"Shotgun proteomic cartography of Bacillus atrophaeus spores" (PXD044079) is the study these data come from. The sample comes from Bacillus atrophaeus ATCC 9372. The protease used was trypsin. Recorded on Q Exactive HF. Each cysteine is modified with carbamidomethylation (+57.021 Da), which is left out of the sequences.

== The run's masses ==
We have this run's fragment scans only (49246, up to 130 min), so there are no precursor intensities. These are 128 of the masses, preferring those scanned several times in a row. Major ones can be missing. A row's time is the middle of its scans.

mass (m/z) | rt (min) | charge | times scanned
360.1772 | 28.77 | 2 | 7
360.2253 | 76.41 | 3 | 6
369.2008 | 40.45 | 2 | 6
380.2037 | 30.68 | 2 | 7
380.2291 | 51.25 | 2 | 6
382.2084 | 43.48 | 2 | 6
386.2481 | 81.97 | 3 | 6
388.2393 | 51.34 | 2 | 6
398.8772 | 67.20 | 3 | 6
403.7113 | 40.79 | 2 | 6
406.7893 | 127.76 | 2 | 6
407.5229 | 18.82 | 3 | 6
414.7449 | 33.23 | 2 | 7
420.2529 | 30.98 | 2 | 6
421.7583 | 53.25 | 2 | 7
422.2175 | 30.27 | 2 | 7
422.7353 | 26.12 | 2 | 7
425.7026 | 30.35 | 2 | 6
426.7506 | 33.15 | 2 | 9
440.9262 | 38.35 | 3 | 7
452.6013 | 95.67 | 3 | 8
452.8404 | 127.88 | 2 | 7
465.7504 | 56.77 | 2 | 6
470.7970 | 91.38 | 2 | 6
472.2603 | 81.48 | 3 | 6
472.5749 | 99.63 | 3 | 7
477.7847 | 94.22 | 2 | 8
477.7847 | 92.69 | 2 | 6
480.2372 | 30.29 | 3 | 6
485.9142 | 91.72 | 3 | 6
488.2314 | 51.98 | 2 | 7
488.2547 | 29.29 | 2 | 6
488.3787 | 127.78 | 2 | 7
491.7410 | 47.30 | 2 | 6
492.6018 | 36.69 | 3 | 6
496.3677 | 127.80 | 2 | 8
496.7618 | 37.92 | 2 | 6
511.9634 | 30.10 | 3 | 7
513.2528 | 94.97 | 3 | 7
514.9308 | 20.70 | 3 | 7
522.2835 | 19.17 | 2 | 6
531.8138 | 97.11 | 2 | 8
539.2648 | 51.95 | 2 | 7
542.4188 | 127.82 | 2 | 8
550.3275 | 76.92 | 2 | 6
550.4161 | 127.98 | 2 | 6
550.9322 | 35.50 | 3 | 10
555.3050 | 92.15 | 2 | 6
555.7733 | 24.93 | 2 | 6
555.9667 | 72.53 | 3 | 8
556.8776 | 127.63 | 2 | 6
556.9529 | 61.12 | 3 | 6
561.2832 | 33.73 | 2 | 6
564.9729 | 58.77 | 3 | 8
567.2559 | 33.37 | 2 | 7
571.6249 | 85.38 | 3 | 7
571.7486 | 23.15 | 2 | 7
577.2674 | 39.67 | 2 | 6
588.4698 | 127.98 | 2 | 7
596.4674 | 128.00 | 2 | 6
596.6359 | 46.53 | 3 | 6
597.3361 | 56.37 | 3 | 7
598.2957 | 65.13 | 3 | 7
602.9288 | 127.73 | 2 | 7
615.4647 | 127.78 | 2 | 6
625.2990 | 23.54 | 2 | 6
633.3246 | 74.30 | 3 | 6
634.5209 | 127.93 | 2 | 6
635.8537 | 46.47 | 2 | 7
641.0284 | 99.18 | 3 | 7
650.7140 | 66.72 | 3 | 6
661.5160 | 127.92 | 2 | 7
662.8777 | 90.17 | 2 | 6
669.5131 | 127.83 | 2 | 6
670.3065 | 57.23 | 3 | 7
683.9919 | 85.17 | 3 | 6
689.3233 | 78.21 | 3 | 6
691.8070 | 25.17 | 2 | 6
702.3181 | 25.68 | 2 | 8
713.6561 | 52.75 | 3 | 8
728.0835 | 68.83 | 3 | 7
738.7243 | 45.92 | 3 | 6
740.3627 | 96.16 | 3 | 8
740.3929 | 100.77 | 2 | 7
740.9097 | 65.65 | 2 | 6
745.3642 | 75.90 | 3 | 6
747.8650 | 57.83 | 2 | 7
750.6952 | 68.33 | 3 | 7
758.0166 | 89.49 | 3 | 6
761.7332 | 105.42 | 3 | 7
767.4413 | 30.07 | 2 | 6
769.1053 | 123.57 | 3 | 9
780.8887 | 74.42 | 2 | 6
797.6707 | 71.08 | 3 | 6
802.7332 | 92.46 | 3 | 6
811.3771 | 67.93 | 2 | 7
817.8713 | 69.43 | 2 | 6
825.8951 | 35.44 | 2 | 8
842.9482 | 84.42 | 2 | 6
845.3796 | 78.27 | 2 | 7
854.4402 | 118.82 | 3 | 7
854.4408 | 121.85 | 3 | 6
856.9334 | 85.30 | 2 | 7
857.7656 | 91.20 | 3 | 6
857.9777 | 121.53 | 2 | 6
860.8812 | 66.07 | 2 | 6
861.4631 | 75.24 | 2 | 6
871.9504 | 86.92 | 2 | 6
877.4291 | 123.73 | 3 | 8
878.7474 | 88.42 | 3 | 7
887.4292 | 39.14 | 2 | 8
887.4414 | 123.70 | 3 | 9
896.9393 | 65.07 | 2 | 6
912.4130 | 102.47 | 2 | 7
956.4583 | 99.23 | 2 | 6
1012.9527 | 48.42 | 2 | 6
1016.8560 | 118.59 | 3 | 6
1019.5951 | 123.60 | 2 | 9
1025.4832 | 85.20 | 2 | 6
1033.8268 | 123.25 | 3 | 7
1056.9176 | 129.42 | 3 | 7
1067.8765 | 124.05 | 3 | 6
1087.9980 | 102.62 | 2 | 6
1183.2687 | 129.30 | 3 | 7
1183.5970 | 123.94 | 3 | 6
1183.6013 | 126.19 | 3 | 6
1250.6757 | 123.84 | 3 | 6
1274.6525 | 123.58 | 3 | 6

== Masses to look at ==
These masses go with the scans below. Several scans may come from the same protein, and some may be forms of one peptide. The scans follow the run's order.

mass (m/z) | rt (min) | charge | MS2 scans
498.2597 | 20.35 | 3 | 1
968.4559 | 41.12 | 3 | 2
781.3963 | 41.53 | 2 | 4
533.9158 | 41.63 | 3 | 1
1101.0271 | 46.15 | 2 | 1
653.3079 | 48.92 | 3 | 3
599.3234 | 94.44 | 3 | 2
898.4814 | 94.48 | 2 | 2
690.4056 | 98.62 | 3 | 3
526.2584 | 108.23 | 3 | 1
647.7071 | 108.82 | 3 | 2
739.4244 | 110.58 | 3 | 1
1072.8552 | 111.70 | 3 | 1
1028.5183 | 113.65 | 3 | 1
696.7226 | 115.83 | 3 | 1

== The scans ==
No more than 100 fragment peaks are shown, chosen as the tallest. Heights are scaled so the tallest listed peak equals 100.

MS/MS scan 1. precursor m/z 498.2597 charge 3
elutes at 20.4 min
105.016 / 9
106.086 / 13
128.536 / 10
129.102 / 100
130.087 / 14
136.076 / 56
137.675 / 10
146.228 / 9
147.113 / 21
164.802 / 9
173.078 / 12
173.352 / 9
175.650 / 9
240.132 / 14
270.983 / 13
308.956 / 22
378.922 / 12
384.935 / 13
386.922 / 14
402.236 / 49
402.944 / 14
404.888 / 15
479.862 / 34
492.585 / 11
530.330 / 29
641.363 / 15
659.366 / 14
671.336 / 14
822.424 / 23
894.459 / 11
Fragment matches:
129.102  y1-18
136.076  imm(Y)
402.236  y4
530.330  y5
822.424  y7
147.113  y1
641.363  y6-18
659.366  y6
671.336  b6
130.087  y1-17
240.132  b2-17
492.585  parent-17^3
Leading candidate: KQDVEAYEKPSAK (prob. 90%)
Source protein: Dihydrolipoyllysine-residue succinyltransferase component of 2-oxoglutarate dehydrogenase complex (BATR1942_08350, A0ABM5LXY8)

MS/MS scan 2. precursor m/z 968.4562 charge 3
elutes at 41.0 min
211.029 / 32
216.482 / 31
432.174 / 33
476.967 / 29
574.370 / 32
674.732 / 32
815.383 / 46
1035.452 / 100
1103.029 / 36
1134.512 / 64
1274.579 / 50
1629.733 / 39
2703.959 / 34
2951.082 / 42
Fragment matches:
1035.452  y9
1134.512  y10
1274.579  b11
815.383  y15^2
432.174  b4
Leading candidate: SENTKEEKQAEPAAQQVSQEAQEESK (prob. 60%)
Source protein: Dihydrolipoyllysine-residue succinyltransferase component of 2-oxoglutarate dehydrogenase complex (BATR1942_08350, A0ABM5LXY8), if the peptide is right

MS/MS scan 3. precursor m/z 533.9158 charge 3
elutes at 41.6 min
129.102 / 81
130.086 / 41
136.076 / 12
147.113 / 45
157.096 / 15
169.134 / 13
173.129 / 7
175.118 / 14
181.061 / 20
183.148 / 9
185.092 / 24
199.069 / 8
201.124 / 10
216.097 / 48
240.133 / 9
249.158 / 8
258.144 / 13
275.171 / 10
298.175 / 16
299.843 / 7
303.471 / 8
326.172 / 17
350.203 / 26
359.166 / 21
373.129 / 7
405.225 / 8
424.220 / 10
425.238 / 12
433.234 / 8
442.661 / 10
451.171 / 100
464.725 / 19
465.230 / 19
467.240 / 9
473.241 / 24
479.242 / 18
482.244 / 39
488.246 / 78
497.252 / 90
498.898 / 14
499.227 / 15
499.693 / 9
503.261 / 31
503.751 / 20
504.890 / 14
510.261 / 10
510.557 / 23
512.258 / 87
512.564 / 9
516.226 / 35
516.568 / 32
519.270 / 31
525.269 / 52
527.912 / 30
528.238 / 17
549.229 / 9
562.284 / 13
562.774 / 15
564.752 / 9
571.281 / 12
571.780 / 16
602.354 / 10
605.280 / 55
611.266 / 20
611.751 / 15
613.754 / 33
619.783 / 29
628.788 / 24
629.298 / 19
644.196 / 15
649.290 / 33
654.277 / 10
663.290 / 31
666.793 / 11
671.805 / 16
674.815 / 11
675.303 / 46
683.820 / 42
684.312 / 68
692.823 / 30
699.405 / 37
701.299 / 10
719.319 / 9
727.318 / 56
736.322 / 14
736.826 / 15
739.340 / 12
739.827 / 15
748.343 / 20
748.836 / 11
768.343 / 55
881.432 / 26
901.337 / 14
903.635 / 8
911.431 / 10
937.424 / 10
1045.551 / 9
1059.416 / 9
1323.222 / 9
Fragment matches:
451.171  b7^2
129.102  y1-18
684.312  y11-17^2
727.318  b12^2
216.097  b2
147.113  y1
683.820  y11-18^2
130.086  y1-17
699.405  y6
613.754  b10^2
663.290  b11^2
527.912  parent-18^3
692.823  y11^2
619.783  y10-18^2
350.203  y6^2
628.788  y10^2
748.343  y12-17^2
528.238  parent-17^3
326.172  internal PVE
644.196  b5
901.337  b7
258.144  y2-17
425.238  internal PVEV
602.354  y5
654.277  b11-18^2
275.171  y2
442.661  b7-17^2
549.229  b9^2
499.693  b8^2
199.069  b2-17
Leading candidate: SQQDFEKPVEVQK, carrying a calcium ion in place of two protons (+37.947 Da) at an undetermined site (prob. 90%)
Source protein: Dihydrolipoyllysine-residue succinyltransferase component of 2-oxoglutarate dehydrogenase complex (BATR1942_08350, A0ABM5LXY8)

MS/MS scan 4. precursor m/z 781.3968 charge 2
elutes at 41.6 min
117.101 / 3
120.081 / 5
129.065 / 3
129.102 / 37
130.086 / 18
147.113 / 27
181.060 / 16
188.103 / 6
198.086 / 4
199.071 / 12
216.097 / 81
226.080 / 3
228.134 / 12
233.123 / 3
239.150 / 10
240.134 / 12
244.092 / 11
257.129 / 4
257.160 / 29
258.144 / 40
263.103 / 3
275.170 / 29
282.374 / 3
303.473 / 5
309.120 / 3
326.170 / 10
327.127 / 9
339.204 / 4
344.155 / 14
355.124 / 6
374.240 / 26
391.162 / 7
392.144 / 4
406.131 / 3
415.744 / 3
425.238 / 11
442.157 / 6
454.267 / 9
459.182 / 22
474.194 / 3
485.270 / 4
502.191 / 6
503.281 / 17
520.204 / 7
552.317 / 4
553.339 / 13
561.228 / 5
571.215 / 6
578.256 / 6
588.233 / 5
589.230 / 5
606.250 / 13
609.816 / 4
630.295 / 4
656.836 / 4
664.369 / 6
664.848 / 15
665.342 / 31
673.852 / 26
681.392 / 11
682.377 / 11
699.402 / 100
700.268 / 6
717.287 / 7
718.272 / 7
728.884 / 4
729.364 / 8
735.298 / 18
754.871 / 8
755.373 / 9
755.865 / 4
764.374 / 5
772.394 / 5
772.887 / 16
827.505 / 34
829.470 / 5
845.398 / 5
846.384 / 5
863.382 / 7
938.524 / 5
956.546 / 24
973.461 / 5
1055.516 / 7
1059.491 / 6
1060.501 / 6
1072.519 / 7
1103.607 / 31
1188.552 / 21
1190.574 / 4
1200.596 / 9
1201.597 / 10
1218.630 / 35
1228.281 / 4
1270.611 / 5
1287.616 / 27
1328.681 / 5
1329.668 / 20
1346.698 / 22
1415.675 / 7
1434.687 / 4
Relative to scan 3, the neutral mass is about 37.95 Da lighter. The peaks in common include scan 3's b2, y1, y2 and y6. Shifted by that mass, divided by the ion's charge: scan 3's b5 to 606.250, b7 to 863.382, y10^2 to 609.816, y11^2 to 673.852.
Fragment matches:
699.402  y6
216.097  b2
258.144  y2-17
129.102  y1-18
1218.630  y10
827.505  y7
1103.607  y9
665.342  y11-17^2
257.160  y2-18
275.170  y2
1287.616  b11
147.113  y1
374.240  y3
673.852  y11^2
956.546  y8
1346.698  y11
459.182  b4
1188.552  b10
1329.668  y11-17
130.086  y1-17
735.298  b6
503.281  y4
772.887  parent-17^2
664.848  y11-18^2
344.155  b3
606.250  b5
228.134  internal VQ
199.071  b2-17
682.377  y6-17
425.238  internal PVEV
244.092  internal QD
681.392  y6-18
1201.597  y10-17
326.170  internal PVE
327.127  b3-17
454.267  internal EKPV
729.364  y12-17^2
391.162  internal QDF
863.382  b7
520.204  internal QDFE
1415.675  b12
718.272  b6-17
717.287  b6-18
442.157  b4-17
188.103  a2
578.256  a5
938.524  y8-18
589.230  b5-17
772.394  parent-18^2
120.081  imm(F)
1328.681  y11-18
588.233  b5-18
485.270  y4-18
609.816  y10^2
392.144  internal DFE
198.086  b2-18
263.103  internal DF
Leading candidate: SQQDFEKPVEVQK (prob. 99%)
Source protein: Dihydrolipoyllysine-residue succinyltransferase component of 2-oxoglutarate dehydrogenase complex (BATR1942_08350, A0ABM5LXY8)

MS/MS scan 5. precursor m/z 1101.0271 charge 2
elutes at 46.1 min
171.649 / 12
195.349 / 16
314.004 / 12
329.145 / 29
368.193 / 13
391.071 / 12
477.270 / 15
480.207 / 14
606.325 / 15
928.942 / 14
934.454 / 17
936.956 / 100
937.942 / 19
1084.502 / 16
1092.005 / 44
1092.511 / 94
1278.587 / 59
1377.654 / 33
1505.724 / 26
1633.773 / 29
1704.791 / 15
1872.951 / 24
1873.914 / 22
Fragment matches:
936.956  y17^2
1092.511  parent-17^2
1278.587  y11
1092.005  parent-18^2
1377.654  y12
329.145  b3
1633.773  y14
1505.724  y13
934.454  y8
606.325  y5
1704.791  y15
477.270  y4
480.207  b5-17
368.193  internal PAAQ
Leading candidate: QAEPAAQQVSQEAQEESKSR (prob. 90%)
Source protein: Dihydrolipoyllysine-residue succinyltransferase component of 2-oxoglutarate dehydrogenase complex (BATR1942_08350, A0ABM5LXY8)

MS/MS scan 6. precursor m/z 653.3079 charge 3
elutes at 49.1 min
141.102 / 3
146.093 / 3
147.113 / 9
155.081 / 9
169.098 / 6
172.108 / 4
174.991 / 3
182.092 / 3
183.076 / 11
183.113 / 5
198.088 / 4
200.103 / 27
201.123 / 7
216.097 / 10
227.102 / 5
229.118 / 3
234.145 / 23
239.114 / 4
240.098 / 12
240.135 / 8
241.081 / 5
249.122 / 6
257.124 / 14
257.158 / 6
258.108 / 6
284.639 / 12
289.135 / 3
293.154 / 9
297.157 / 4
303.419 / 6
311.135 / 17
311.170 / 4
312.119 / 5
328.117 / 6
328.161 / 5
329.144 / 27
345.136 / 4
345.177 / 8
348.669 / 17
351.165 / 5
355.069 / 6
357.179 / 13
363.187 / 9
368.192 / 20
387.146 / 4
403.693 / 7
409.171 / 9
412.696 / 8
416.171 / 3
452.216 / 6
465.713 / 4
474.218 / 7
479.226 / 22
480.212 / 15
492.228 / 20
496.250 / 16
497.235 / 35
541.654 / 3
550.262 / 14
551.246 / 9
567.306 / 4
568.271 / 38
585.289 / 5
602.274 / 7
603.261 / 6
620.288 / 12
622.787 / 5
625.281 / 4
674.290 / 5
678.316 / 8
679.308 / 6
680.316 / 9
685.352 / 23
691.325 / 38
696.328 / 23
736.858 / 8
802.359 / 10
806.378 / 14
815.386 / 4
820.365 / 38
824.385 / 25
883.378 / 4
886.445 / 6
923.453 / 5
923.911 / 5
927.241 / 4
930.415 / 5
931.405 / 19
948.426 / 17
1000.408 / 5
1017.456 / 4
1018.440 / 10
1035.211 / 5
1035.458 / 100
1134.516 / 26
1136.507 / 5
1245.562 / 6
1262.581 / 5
Against scan 5, this peptide measures about 243.14 Da lighter. Shared peaks include scan 5's b3. Moved by the same mass: that scan's y5 to 363.187 (y3 here), y8 to 691.325 (y6 here), y11 to 1035.458 (y9 here), y12 to 1134.516 (y10 here), y13 to 1262.581 (y11 here).
Fragment matches:
1035.458  y9
568.271  b6
820.365  y7
691.325  y6
497.235  b5
329.144  b3
200.103  b2
1134.516  y10
824.385  b8
234.145  y2
696.328  b7
479.226  b5-18
492.228  y4
368.192  internal PAAQ
931.405  y8-17
311.135  b3-18
948.426  y8
496.250  internal PAAQQ
480.212  b5-17
806.378  b8-18
550.262  b6-18
257.124  internal QQ
240.098  internal QE-18
620.288  y5
183.076  b2-17
802.359  y7-18
216.097  internal SQ
1018.440  y9-17
363.187  y3
409.171  b4-17
147.113  y1
551.246  b6-17
345.177  y3-18
240.135  internal PAA
678.316  b7-18
602.274  y5-18
474.218  y4-18
603.261  y5-17
679.308  b7-17
258.108  internal QE
1245.562  y11-17
169.098  internal PA
312.119  b3-17
930.415  y8-18
923.453  b9
328.161  internal AQQ
1262.581  y11
622.787  y11-18^2
227.102  internal EP
172.108  a2
465.713  y8-18^2
815.386  y15^2
1017.456  y9-18
198.088  internal SQ-18
182.092  b2-18
141.102  internal PA-28
Leading candidate: QAEPAAQQVSQEAQEESK (prob. 99%)
Source protein: Dihydrolipoyllysine-residue succinyltransferase component of 2-oxoglutarate dehydrogenase complex (BATR1942_08350, A0ABM5LXY8)

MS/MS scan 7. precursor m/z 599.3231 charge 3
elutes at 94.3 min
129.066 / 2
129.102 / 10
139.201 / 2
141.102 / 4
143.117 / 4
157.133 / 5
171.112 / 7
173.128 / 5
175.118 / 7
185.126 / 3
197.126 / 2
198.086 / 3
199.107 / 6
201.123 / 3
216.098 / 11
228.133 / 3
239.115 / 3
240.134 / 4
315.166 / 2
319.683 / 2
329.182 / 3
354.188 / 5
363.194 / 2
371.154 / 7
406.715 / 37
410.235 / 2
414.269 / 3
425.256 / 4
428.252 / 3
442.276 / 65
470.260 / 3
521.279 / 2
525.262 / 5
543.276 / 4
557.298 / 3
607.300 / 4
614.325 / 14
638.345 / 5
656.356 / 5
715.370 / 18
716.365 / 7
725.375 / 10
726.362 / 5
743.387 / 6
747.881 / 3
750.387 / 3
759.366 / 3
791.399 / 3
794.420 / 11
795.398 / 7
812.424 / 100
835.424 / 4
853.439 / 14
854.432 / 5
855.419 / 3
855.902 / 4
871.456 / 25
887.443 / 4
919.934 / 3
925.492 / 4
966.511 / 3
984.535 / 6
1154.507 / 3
Fragment matches:
812.424  y8
442.276  y4
406.715  y8^2
871.456  b8
715.370  y7
614.325  y6
853.439  b8-18
794.420  y8-18
216.098  internal SQ
725.375  b7-18
171.112  internal GI
795.398  y8-17
371.154  internal PTGD
175.118  y1
984.535  b9
743.387  b7
199.107  internal PT
638.345  b6-18
854.432  b8-17
525.262  b5-18
173.128  internal LS-28
726.362  b14^2
656.356  b6
143.117  internal GI-28
240.134  b2-18
543.276  b5
198.086  internal SQ-18
557.298  y5
201.123  internal LS
329.182  internal LSQ
966.511  b9-18
428.252  b4
410.235  b4-18
315.166  b3
363.194  b7-18^2
319.683  b6-18^2
Leading candidate: EKGIDLSQIPTGDPLGR (prob. 99%)
Source protein: Dihydrolipoyllysine-residue succinyltransferase component of 2-oxoglutarate dehydrogenase complex (BATR1942_08350, A0ABM5LXY8)

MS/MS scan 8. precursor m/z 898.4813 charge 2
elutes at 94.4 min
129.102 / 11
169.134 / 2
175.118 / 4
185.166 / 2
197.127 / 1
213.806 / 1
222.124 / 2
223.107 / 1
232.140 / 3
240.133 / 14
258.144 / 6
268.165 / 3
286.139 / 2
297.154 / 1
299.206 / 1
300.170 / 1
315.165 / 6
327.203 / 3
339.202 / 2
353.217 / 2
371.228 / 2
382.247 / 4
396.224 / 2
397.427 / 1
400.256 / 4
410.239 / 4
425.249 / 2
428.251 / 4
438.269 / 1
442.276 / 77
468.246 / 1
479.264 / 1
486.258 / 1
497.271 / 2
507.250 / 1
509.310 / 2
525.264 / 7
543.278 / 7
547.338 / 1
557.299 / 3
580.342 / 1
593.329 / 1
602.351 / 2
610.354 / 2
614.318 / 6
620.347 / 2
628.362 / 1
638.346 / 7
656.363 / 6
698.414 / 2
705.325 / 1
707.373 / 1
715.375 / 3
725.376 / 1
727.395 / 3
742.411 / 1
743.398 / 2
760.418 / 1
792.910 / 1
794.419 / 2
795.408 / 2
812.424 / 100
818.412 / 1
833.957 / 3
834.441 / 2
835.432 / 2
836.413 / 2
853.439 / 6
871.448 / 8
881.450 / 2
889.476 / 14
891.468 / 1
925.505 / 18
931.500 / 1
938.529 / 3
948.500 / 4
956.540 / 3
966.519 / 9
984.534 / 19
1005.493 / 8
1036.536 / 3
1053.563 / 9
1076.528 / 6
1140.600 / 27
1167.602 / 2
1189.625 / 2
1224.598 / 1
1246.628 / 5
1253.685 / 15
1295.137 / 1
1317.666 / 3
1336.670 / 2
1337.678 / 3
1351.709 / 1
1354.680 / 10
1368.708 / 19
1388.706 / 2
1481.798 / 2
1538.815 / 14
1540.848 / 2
Same neutral mass as scan 7, in a different charge state and at about the same time. Shared peaks include that scan's b8, b9, y1, y4, y5, y6, y7 and y8.
Fragment matches:
812.424  y8
442.276  y4
1140.600  y11
1368.708  y13
984.534  b9
925.505  y9
1253.685  y12
1538.815  y15
240.133  b2-18
889.476  parent-18^2
1354.680  b13
966.519  b9-18
1053.563  y10
871.448  b8
638.346  b6-18
525.264  b5-18
543.278  b5
656.363  b6
258.144  b2
614.318  y6
315.165  b3
853.439  b8-18
410.239  b4-18
400.256  a4
175.118  y1
428.251  b4
956.540  a9
833.957  y16^2
268.165  internal PLG
715.375  y7
1337.678  b13-18 iso1
1036.536  y10-17
557.299  y5
232.140  y2
1336.670  b13-18
286.139  internal GID
1481.798  y14
743.398  b7
795.408  y8-17
339.202  internal QIP
425.249  y4-17
794.419  y8-18
297.154  b3-18
725.376  b7-18
299.206  internal KGI
628.362  a6
Leading candidate: EKGIDLSQIPTGDPLGR (prob. 99%)
Source protein: Dihydrolipoyllysine-residue succinyltransferase component of 2-oxoglutarate dehydrogenase complex (BATR1942_08350, A0ABM5LXY8)
Likely also present: VIPVAAGLAGGSSDAAATLR, 2+, precursor 899.00. Ions: y11 1005.493, y12 1076.528, y14 1246.628, y15 1317.666, y16 1388.706

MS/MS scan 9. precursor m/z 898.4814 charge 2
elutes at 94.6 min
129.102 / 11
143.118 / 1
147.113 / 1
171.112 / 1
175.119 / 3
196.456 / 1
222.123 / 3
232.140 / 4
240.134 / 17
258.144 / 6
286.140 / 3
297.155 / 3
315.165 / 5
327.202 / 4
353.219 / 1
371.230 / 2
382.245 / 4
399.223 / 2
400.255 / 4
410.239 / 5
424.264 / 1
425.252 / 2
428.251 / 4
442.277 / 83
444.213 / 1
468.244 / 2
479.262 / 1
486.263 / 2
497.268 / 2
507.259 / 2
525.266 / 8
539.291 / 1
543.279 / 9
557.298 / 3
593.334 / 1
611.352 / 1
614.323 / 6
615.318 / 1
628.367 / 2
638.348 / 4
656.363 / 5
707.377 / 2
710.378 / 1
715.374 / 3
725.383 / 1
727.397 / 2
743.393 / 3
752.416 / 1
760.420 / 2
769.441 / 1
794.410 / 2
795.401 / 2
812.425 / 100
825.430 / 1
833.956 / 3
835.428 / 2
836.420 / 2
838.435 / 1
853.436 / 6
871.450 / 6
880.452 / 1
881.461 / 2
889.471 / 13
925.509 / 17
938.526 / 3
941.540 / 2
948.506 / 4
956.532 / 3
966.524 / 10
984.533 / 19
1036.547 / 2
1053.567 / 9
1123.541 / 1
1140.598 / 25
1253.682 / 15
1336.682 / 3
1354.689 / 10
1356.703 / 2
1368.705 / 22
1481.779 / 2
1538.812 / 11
The same precursor as scan 8 and at about the same time. Recurring here: that scan's y9, y10, y11, y12, y13, y14, y15 and y16^2.
Fragment matches:
812.425  y8
442.277  y4
1140.598  y11
1368.705  y13
984.533  b9
925.509  y9
240.134  b2-18
1253.682  y12
889.471  parent-18^2
1538.812  y15
966.524  b9-18
1354.689  b13
1053.567  y10
543.279  b5
525.266  b5-18
871.450  b8
853.436  b8-18
258.144  b2
614.323  y6
656.363  b6
315.165  b3
410.239  b4-18
638.348  b6-18
400.255  a4
428.251  b4
232.140  y2
743.393  b7
286.140  internal GID
557.298  y5
175.119  y1
297.155  b3-18
1336.682  b13-18
715.374  y7
833.956  y16^2
1481.779  y14
1036.547  y10-17
425.252  y4-17
795.401  y8-17
399.223  internal GIDL
794.410  y8-18
628.367  a6
424.264  y4-18
143.118  internal GI-28
171.112  internal GI
539.291  y5-18
725.383  b7-18
Leading candidate: EKGIDLSQIPTGDPLGR (prob. 99%)
Source protein: Dihydrolipoyllysine-residue succinyltransferase component of 2-oxoglutarate dehydrogenase complex (BATR1942_08350, A0ABM5LXY8)

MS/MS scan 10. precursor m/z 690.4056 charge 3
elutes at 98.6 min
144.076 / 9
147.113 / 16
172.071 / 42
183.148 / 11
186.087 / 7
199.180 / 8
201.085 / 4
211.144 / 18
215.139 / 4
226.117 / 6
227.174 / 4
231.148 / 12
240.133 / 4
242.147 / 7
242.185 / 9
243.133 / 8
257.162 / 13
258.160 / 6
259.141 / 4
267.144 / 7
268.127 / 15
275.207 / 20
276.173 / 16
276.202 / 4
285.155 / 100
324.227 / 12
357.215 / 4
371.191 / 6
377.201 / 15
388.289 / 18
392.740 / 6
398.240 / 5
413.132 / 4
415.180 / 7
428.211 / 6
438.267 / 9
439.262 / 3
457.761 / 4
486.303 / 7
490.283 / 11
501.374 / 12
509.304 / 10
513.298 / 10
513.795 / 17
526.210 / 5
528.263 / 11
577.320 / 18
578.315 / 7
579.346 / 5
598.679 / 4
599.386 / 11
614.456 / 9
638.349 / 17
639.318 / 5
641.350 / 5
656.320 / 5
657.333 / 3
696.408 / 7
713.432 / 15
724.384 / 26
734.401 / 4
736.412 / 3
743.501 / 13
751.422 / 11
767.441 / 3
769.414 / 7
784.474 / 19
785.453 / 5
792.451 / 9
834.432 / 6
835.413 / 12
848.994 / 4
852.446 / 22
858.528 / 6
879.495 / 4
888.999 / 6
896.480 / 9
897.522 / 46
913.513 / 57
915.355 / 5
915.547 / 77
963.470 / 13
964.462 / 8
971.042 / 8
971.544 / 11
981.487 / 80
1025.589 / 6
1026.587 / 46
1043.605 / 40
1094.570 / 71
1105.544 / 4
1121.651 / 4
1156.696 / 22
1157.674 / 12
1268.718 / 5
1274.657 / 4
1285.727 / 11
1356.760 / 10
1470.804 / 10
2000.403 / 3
Fragment matches:
915.547  y8
913.513  b8
897.522  y16^2
1026.587  b9
1043.605  y9
1156.696  y10
275.207  y2
784.474  b7
211.144  internal PL
388.289  y3
638.349  internal PLLNAE
513.795  b9^2
276.173  b2
147.113  y1
713.432  b6
743.501  y6
324.227  internal PLL
501.374  y4
183.148  internal PL-28
971.544  y17^2 iso1
1285.727  y11
599.386  b5
509.304  internal PLLNA
513.298  y9-18^2
1470.804  y13
1356.760  y12
242.185  internal IK
614.456  y5
896.480  b8-17
438.267  internal PLLN
792.451  y14^2
199.180  internal LL-28
971.042  y17^2
243.133  internal EI
242.147  internal IQ
486.303  b4
186.087  internal NA
696.408  b6-17
415.180  internal GDEL
258.160  b2-18
858.528  y7
392.740  b7^2
428.211  internal LNAE
371.191  internal EIQ
1025.589  y9-18
888.999  b16-18^2
1268.718  y11-17
848.994  y15^2
259.141  b2-17
215.139  internal EI-28
201.085  internal AE
227.174  internal LL
598.679  y16^3
357.215  b6^2
767.441  b7-17
Leading candidate: KFPLLNAEIQGDELIIKK (prob. 99%)
Source protein: Dihydrolipoyllysine-residue succinyltransferase component of 2-oxoglutarate dehydrogenase complex (BATR1942_08350, A0ABM5LXY8)

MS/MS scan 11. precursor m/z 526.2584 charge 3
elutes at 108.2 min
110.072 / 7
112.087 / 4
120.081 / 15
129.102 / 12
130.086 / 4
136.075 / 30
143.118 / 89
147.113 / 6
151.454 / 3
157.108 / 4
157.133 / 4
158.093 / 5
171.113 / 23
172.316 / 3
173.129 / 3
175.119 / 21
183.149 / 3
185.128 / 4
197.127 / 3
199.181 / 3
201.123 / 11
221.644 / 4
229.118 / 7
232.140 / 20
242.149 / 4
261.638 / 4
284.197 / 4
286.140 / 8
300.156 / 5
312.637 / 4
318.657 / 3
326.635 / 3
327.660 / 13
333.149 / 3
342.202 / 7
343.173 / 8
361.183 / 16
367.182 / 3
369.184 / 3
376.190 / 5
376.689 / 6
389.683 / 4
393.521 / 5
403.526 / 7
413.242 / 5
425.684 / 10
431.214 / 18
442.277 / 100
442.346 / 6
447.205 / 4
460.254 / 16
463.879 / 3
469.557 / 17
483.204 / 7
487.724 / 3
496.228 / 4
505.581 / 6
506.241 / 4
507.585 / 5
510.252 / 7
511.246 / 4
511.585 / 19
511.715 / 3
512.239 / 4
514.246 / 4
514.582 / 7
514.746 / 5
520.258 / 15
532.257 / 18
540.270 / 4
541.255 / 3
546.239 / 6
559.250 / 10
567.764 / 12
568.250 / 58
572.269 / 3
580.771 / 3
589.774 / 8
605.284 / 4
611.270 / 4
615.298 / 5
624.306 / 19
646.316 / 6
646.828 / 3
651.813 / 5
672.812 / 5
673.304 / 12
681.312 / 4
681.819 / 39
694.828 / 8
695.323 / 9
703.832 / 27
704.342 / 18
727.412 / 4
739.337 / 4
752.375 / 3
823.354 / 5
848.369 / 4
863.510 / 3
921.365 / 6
Relative to scan 8, the neutral mass is about 219.19 Da lighter. Shared peaks include that scan's y1, y2 and y4.
Fragment matches:
442.277  y4
143.118  a2
703.832  y13^2
171.113  b2
175.119  y1
232.140  y2
431.214  y12^3
469.557  y13^3
520.258  parent-18^3
425.684  y8^2
695.323  y13-17^2
589.774  y11^2
286.140  b3
694.828  y13-18^2
342.202  internal IDL
646.316  y12^2
158.093  y1-17
221.644  y4^2
727.412  b7
157.108  y1-18
112.087  imm(R-17)
326.635  y6^2
580.771  y11-18^2
Leading candidate: GIDLSQIPTGDPLGR, carrying a calcium ion in place of two protons (+37.947 Da) at an undetermined site (prob. 90%)
Source protein: Dihydrolipoyllysine-residue succinyltransferase component of 2-oxoglutarate dehydrogenase complex (BATR1942_08350, A0ABM5LXY8)

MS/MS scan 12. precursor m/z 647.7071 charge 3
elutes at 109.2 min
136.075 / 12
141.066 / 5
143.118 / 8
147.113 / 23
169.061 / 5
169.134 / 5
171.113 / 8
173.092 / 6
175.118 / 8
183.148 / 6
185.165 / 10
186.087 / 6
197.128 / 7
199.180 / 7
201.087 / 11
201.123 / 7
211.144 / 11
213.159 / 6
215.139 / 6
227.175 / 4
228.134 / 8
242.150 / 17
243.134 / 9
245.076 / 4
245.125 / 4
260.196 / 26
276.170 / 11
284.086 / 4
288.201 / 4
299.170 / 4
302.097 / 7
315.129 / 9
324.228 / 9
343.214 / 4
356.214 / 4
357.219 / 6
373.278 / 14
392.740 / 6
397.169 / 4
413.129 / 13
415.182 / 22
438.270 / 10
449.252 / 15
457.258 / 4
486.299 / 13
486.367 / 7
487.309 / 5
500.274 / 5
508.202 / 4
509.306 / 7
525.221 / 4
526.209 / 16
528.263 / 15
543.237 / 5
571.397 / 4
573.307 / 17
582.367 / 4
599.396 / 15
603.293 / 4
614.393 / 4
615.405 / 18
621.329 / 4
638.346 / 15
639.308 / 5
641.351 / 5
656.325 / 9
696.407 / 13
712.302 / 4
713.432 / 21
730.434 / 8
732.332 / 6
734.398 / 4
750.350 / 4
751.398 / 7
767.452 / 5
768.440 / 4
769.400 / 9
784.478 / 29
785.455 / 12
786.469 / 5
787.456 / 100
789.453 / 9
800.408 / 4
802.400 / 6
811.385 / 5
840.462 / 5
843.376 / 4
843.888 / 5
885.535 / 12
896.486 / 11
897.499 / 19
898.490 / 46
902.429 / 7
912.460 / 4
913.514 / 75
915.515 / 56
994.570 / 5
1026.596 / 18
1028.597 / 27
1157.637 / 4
Compared with scan 10, the neutral mass is about 128.10 Da lighter. Shared peaks include that scan's b5, b6, b6^2, b7, b7^2, b8, b9 and y1. Moved by the same mass: that scan's y3 to 260.196 (y2 here), y4 to 373.278 (y3 here), y5 to 486.367 (y4 here), y6 to 615.405 (y5 here), y7 to 730.434 (y6 here).
Fragment matches:
787.456  y7
913.514  b8
915.515  y8
898.490  y8-17
784.478  b7
1028.597  y9
260.196  y2
147.113  y1
415.182  internal GDEL
713.432  b6
897.499  y8-18
615.405  y5
1026.596  b9
242.150  internal IQ
599.396  b5
638.346  internal PLLNAE
449.252  y8-18^2
373.278  y3
696.407  b6-17
211.144  internal PL
896.486  b8-17
201.087  internal AE
276.170  b2
438.270  internal PLLN
324.228  internal PLL
243.134  internal EI
315.129  internal NAE
228.134  internal LN
730.434  y6
509.306  internal PLLNA
302.097  internal GDE
486.367  y4
199.180  internal LL-28
186.087  internal NA
357.219  b6^2
215.139  internal EI-28
392.740  b7^2
173.092  internal AE-28
183.148  internal PL-28
767.452  b7-17
245.076  internal DE
582.367  b5-17
457.258  b8^2
1157.637  y10
299.170  internal LNA
571.397  a5
284.086  internal GDE-18
227.175  internal LL
Leading candidate: KFPLLNAEIQGDELIIK (prob. 99%)
Source protein: Dihydrolipoyllysine-residue succinyltransferase component of 2-oxoglutarate dehydrogenase complex (BATR1942_08350, A0ABM5LXY8)

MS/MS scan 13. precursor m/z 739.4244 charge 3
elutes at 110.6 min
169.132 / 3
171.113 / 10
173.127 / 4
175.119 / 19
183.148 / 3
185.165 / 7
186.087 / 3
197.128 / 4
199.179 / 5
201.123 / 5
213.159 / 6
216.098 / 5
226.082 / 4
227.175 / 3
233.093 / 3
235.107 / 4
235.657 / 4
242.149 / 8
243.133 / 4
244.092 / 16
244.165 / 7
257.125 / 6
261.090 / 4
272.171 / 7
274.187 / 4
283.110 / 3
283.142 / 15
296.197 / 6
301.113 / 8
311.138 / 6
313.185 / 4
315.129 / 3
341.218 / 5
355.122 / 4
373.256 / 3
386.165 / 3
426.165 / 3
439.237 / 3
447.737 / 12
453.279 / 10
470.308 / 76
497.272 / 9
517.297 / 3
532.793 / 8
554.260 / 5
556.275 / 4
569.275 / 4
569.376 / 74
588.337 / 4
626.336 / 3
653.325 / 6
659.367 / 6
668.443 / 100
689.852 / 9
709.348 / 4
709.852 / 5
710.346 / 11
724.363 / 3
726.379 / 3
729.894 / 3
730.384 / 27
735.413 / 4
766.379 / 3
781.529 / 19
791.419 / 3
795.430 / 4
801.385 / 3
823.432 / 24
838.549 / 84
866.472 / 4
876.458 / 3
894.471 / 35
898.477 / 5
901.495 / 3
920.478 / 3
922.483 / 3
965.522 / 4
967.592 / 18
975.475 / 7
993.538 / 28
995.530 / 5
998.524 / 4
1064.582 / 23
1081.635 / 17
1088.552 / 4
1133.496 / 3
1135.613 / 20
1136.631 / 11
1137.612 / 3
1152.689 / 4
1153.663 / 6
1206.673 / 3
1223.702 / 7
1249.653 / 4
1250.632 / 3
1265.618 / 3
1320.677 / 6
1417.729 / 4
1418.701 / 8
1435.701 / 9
Fragment matches:
668.443  y6
838.549  y8
470.308  y4
569.376  y5
894.471  b8
993.538  b9
823.432  b7
1064.582  b10
1135.613  b11
781.529  y7
175.119  y1
967.592  y9
1081.635  y10
244.092  internal NE
283.142  internal FY-28
447.737  b8^2
710.346  b6
171.113  internal GI
453.279  y4-17
689.852  b13^2
497.272  b9^2
1418.701  b14-17
242.149  internal GIA
532.793  b10^2
301.113  internal NEG
185.165  internal LV-28
1223.702  y12
257.125  internal AAN
653.325  b5
311.138  internal FY
296.197  internal VVP
213.159  internal LV
554.260  b4
216.098  internal NE-28
709.852  b14-17^2
341.218  internal VGIA
226.082  internal NE-18
274.187  y2
197.128  internal VP
1249.653  b12
235.657  y4^2
866.472  a8
313.185  internal AVAA
169.132  internal VP-28
315.129  internal ANE
426.165  internal FYD
373.256  y3
186.087  internal AN
439.237  b3
386.165  internal AANE
876.458  b8-18
1206.673  y12-17
Leading candidate: KFYDVGIAVAANEGLVVPVVR (prob. 90%)
Source protein: Dihydrolipoyllysine-residue succinyltransferase component of 2-oxoglutarate dehydrogenase complex (BATR1942_08350, A0ABM5LXY8)

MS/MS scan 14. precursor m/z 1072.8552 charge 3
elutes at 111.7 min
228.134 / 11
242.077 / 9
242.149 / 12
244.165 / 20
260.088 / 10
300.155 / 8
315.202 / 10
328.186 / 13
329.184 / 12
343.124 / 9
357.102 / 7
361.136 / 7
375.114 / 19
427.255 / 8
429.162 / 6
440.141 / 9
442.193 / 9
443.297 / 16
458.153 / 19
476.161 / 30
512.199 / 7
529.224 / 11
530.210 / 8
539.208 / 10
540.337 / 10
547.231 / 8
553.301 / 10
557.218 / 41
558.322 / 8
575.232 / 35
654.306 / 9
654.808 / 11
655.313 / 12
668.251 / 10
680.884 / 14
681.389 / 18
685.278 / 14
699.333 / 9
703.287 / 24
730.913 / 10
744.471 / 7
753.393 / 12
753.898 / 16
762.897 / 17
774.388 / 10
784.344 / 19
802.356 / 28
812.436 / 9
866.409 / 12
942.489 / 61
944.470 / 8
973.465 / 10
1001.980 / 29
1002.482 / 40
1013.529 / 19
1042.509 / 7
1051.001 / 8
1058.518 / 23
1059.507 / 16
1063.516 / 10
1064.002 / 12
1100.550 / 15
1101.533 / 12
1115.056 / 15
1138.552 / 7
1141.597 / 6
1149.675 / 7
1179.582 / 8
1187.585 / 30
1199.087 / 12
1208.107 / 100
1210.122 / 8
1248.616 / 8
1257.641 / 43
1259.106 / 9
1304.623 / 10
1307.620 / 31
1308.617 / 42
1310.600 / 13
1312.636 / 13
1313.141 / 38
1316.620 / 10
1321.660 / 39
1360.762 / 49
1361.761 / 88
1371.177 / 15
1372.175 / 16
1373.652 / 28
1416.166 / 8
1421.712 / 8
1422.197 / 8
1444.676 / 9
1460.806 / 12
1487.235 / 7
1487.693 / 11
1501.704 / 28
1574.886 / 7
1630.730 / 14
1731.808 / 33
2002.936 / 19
Fragment matches:
1208.107  y25^2
942.489  y9
1257.641  y26^2
557.218  b6-18
1002.482  y21^2 iso1
1321.660  y27^2
1313.141  y27-17^2
575.232  b6
1731.808  y18
476.161  b5
1187.585  y12
1001.980  y21^2
1501.704  y16
802.356  b8
1373.652  y14
703.287  b7
1058.518  y22^2
244.165  y2
458.153  b5-18
375.114  b4
784.344  b8-18
2002.936  y21
1013.529  y10
443.297  y4
1371.177  y28^2
1115.056  y23^2
1100.550  y11
685.278  b7-18
1630.730  y17
1312.636  y27-18^2
1199.087  y25-18^2
866.409  y18^2
228.134  internal VQ
1316.620  y13
260.088  b3
774.388  y7
315.202  y3
973.465  y20^2
242.077  b3-18
1444.676  y15
547.231  a6
1179.582  y24^2
1248.616  y26-18^2
300.155  internal GEI
558.322  y5
1421.712  y29^2
357.102  b4-18
361.136  internal SGDT
Leading candidate: DSGDTVQVGEIIGTITEGAGESSAPASEDKAPK (prob. 99%)
Source protein: Dihydrolipoyllysine-residue succinyltransferase component of 2-oxoglutarate dehydrogenase complex (BATR1942_08350, A0ABM5LXY8)

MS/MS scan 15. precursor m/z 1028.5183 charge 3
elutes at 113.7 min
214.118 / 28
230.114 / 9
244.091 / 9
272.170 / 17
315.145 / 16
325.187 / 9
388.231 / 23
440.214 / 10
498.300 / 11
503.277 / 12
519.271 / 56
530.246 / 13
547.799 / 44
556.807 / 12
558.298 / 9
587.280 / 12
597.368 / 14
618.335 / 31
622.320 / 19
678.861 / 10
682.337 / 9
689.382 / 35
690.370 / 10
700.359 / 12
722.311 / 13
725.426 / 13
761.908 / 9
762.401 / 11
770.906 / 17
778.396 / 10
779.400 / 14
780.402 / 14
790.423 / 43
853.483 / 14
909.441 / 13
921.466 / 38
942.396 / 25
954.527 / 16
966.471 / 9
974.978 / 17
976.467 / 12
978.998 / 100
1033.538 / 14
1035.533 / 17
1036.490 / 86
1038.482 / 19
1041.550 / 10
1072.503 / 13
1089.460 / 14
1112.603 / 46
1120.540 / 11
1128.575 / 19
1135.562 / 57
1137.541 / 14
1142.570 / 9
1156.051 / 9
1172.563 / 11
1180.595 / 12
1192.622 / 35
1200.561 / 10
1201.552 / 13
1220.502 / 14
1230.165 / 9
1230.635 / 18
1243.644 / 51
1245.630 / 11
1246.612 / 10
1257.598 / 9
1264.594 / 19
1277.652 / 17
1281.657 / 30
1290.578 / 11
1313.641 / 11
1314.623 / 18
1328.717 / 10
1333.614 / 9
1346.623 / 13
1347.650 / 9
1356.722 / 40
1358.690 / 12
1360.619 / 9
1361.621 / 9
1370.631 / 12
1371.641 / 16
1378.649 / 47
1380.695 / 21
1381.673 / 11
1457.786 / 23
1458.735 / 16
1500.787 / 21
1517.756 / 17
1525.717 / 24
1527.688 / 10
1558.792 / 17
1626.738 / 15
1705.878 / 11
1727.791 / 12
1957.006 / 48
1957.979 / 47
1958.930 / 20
Fragment matches:
1036.490  y9
1135.562  y10
519.271  y4
1243.644  b11
1378.649  y12
1112.603  b10
547.799  b10-18^2
790.423  y7
1356.722  b12
921.466  y8
689.382  y6
618.335  y5
214.118  internal NV
1525.717  y13
1457.786  b13
388.231  y3
1264.594  y11
622.320  b11^2
974.978  b17^2
1558.792  b14
770.906  b14-18^2
954.527  b8
1626.738  y14
853.483  b7
597.368  b5
725.426  b6
1727.791  y15
556.807  b10^2
498.300  b4
1705.878  b15
1246.612  y11-18
1041.550  b9
678.861  b12^2
244.091  internal NE
1361.621  y12-17
1360.619  y12-18
230.114  internal QT
966.471  b17-17^2
Leading candidate: RLVEVQQTSAMLTTFNEVDMTAVMNVR (prob. 99%)
Source protein: Dihydrolipoyllysine-residue succinyltransferase component of 2-oxoglutarate dehydrogenase complex (BATR1942_08350, A0ABM5LXY8)

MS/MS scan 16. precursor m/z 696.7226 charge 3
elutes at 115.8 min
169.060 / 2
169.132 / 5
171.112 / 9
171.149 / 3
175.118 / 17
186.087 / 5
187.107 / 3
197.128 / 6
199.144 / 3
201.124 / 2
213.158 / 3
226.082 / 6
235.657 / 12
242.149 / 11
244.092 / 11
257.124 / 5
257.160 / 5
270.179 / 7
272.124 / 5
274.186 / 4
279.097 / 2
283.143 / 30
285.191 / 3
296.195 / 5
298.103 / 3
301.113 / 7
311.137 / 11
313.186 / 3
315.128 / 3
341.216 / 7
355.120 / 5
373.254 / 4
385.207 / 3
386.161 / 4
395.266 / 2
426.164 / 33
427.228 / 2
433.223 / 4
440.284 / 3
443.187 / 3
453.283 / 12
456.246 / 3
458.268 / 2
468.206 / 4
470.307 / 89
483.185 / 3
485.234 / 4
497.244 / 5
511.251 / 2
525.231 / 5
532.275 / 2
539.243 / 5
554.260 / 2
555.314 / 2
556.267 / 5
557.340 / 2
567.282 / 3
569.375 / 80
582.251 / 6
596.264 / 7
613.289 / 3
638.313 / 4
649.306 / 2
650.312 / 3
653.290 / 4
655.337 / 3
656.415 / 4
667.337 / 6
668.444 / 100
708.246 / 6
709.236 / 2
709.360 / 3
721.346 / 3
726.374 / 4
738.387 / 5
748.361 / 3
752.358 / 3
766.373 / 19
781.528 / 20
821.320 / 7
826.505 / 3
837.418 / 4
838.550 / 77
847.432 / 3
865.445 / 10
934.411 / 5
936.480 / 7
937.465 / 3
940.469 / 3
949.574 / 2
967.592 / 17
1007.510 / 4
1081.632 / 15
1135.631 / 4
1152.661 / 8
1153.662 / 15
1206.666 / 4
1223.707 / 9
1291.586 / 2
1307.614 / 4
Against scan 13, this peptide measures about 128.11 Da lighter. The peaks in common include scan 13's y4^2, y5, y6, y7, y8, y9, y10 and y12. Shifted by that mass: scan 13's b3 to 311.137 (b2 here), b4 to 426.164 (b3 here), b5 to 525.231 (b4 here), b6 to 582.251 (b5 here), b8 to 766.373 (b7 here).
Fragment matches:
668.444  y6
470.307  y4
569.375  y5
838.550  y8
426.164  b3
283.143  a2
781.528  y7
766.373  b7
175.118  y1
967.592  y9
1081.632  y10
235.657  y4^2
453.283  y4-17
311.137  b2
244.092  internal NE
242.149  internal GIA
865.445  b8
171.112  internal GI
1223.707  y12
1152.661  y11
270.179  internal VGI
936.480  b9
301.113  internal NEG
341.216  internal VGIA
582.251  b5
197.128  internal VP
226.082  internal NE-18
257.124  internal AAN
296.195  internal VVP
525.231  b4
169.132  internal VP-28
186.087  internal AN
272.124  internal DVG
257.160  y2-17
373.254  y3
1007.510  b10
1307.614  b13
274.186  y2
315.128  internal ANE
385.207  internal DVGI
313.186  internal AVAA
748.361  b7-18
171.149  internal VV-28
199.144  internal VV
213.158  internal LV
847.432  b8-18
285.191  y5^2
279.097  internal YD
949.574  y9-18
395.266  internal VVPV
554.260  a5
Leading candidate: FYDVGIAVAANEGLVVPVVR (prob. 99%)
Source protein: Dihydrolipoyllysine-residue succinyltransferase component of 2-oxoglutarate dehydrogenase complex (BATR1942_08350, A0ABM5LXY8)

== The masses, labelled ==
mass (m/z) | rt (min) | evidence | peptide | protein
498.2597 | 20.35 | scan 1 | KQDVEAYEKPSAK | Dihydrolipoyllysine-residue succinyltransferase component of 2-oxoglutarate dehydrogenase complex (A0ABM5LXY8)
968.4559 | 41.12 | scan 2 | SENTKEEKQAEPAAQQVSQEAQEESK (uncertain) | Dihydrolipoyllysine-residue succinyltransferase component of 2-oxoglutarate dehydrogenase complex (A0ABM5LXY8), if the peptide is right
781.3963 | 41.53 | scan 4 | SQQDFEKPVEVQK | Dihydrolipoyllysine-residue succinyltransferase component of 2-oxoglutarate dehydrogenase complex (A0ABM5LXY8)
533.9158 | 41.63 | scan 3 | SQQDFEKPVEVQK with a calcium ion in place of two protons (+37.947 Da); the site is not settled | Dihydrolipoyllysine-residue succinyltransferase component of 2-oxoglutarate dehydrogenase complex (A0ABM5LXY8)
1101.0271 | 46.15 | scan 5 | QAEPAAQQVSQEAQEESKSR | Dihydrolipoyllysine-residue succinyltransferase component of 2-oxoglutarate dehydrogenase complex (A0ABM5LXY8)
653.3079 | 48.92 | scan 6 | QAEPAAQQVSQEAQEESK | Dihydrolipoyllysine-residue succinyltransferase component of 2-oxoglutarate dehydrogenase complex (A0ABM5LXY8)
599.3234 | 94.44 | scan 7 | EKGIDLSQIPTGDPLGR | Dihydrolipoyllysine-residue succinyltransferase component of 2-oxoglutarate dehydrogenase complex (A0ABM5LXY8)
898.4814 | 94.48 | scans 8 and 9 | EKGIDLSQIPTGDPLGR | Dihydrolipoyllysine-residue succinyltransferase component of 2-oxoglutarate dehydrogenase complex (A0ABM5LXY8)
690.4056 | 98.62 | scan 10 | KFPLLNAEIQGDELIIKK | Dihydrolipoyllysine-residue succinyltransferase component of 2-oxoglutarate dehydrogenase complex (A0ABM5LXY8)
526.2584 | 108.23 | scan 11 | GIDLSQIPTGDPLGR plus a calcium ion in place of two protons (+37.947 Da), site not determined | Dihydrolipoyllysine-residue succinyltransferase component of 2-oxoglutarate dehydrogenase complex (A0ABM5LXY8)
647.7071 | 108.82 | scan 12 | KFPLLNAEIQGDELIIK | Dihydrolipoyllysine-residue succinyltransferase component of 2-oxoglutarate dehydrogenase complex (A0ABM5LXY8)
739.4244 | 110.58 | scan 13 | KFYDVGIAVAANEGLVVPVVR | Dihydrolipoyllysine-residue succinyltransferase component of 2-oxoglutarate dehydrogenase complex (A0ABM5LXY8)
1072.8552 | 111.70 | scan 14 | DSGDTVQVGEIIGTITEGAGESSAPASEDKAPK | Dihydrolipoyllysine-residue succinyltransferase component of 2-oxoglutarate dehydrogenase complex (A0ABM5LXY8)
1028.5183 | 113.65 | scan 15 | RLVEVQQTSAMLTTFNEVDMTAVMNVR | Dihydrolipoyllysine-residue succinyltransferase component of 2-oxoglutarate dehydrogenase complex (A0ABM5LXY8)
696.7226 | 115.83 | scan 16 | FYDVGIAVAANEGLVVPVVR | Dihydrolipoyllysine-residue succinyltransferase component of 2-oxoglutarate dehydrogenase complex (A0ABM5LXY8)

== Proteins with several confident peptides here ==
- Scans 1, 3, 4, 5, 6, 7, 8, 9, 10, 11, 12, 13, 14, 15 and 16: 12 peptides of Dihydrolipoyllysine-residue succinyltransferase component of 2-oxoglutarate dehydrogenase complex (BATR1942_08350, A0ABM5LXY8). These scans cover residues 61-93, 102-121, 134-150, 153-165, 179-191, 202-228 and 259-296 of its 417 residues. Scan 2 may belong here too.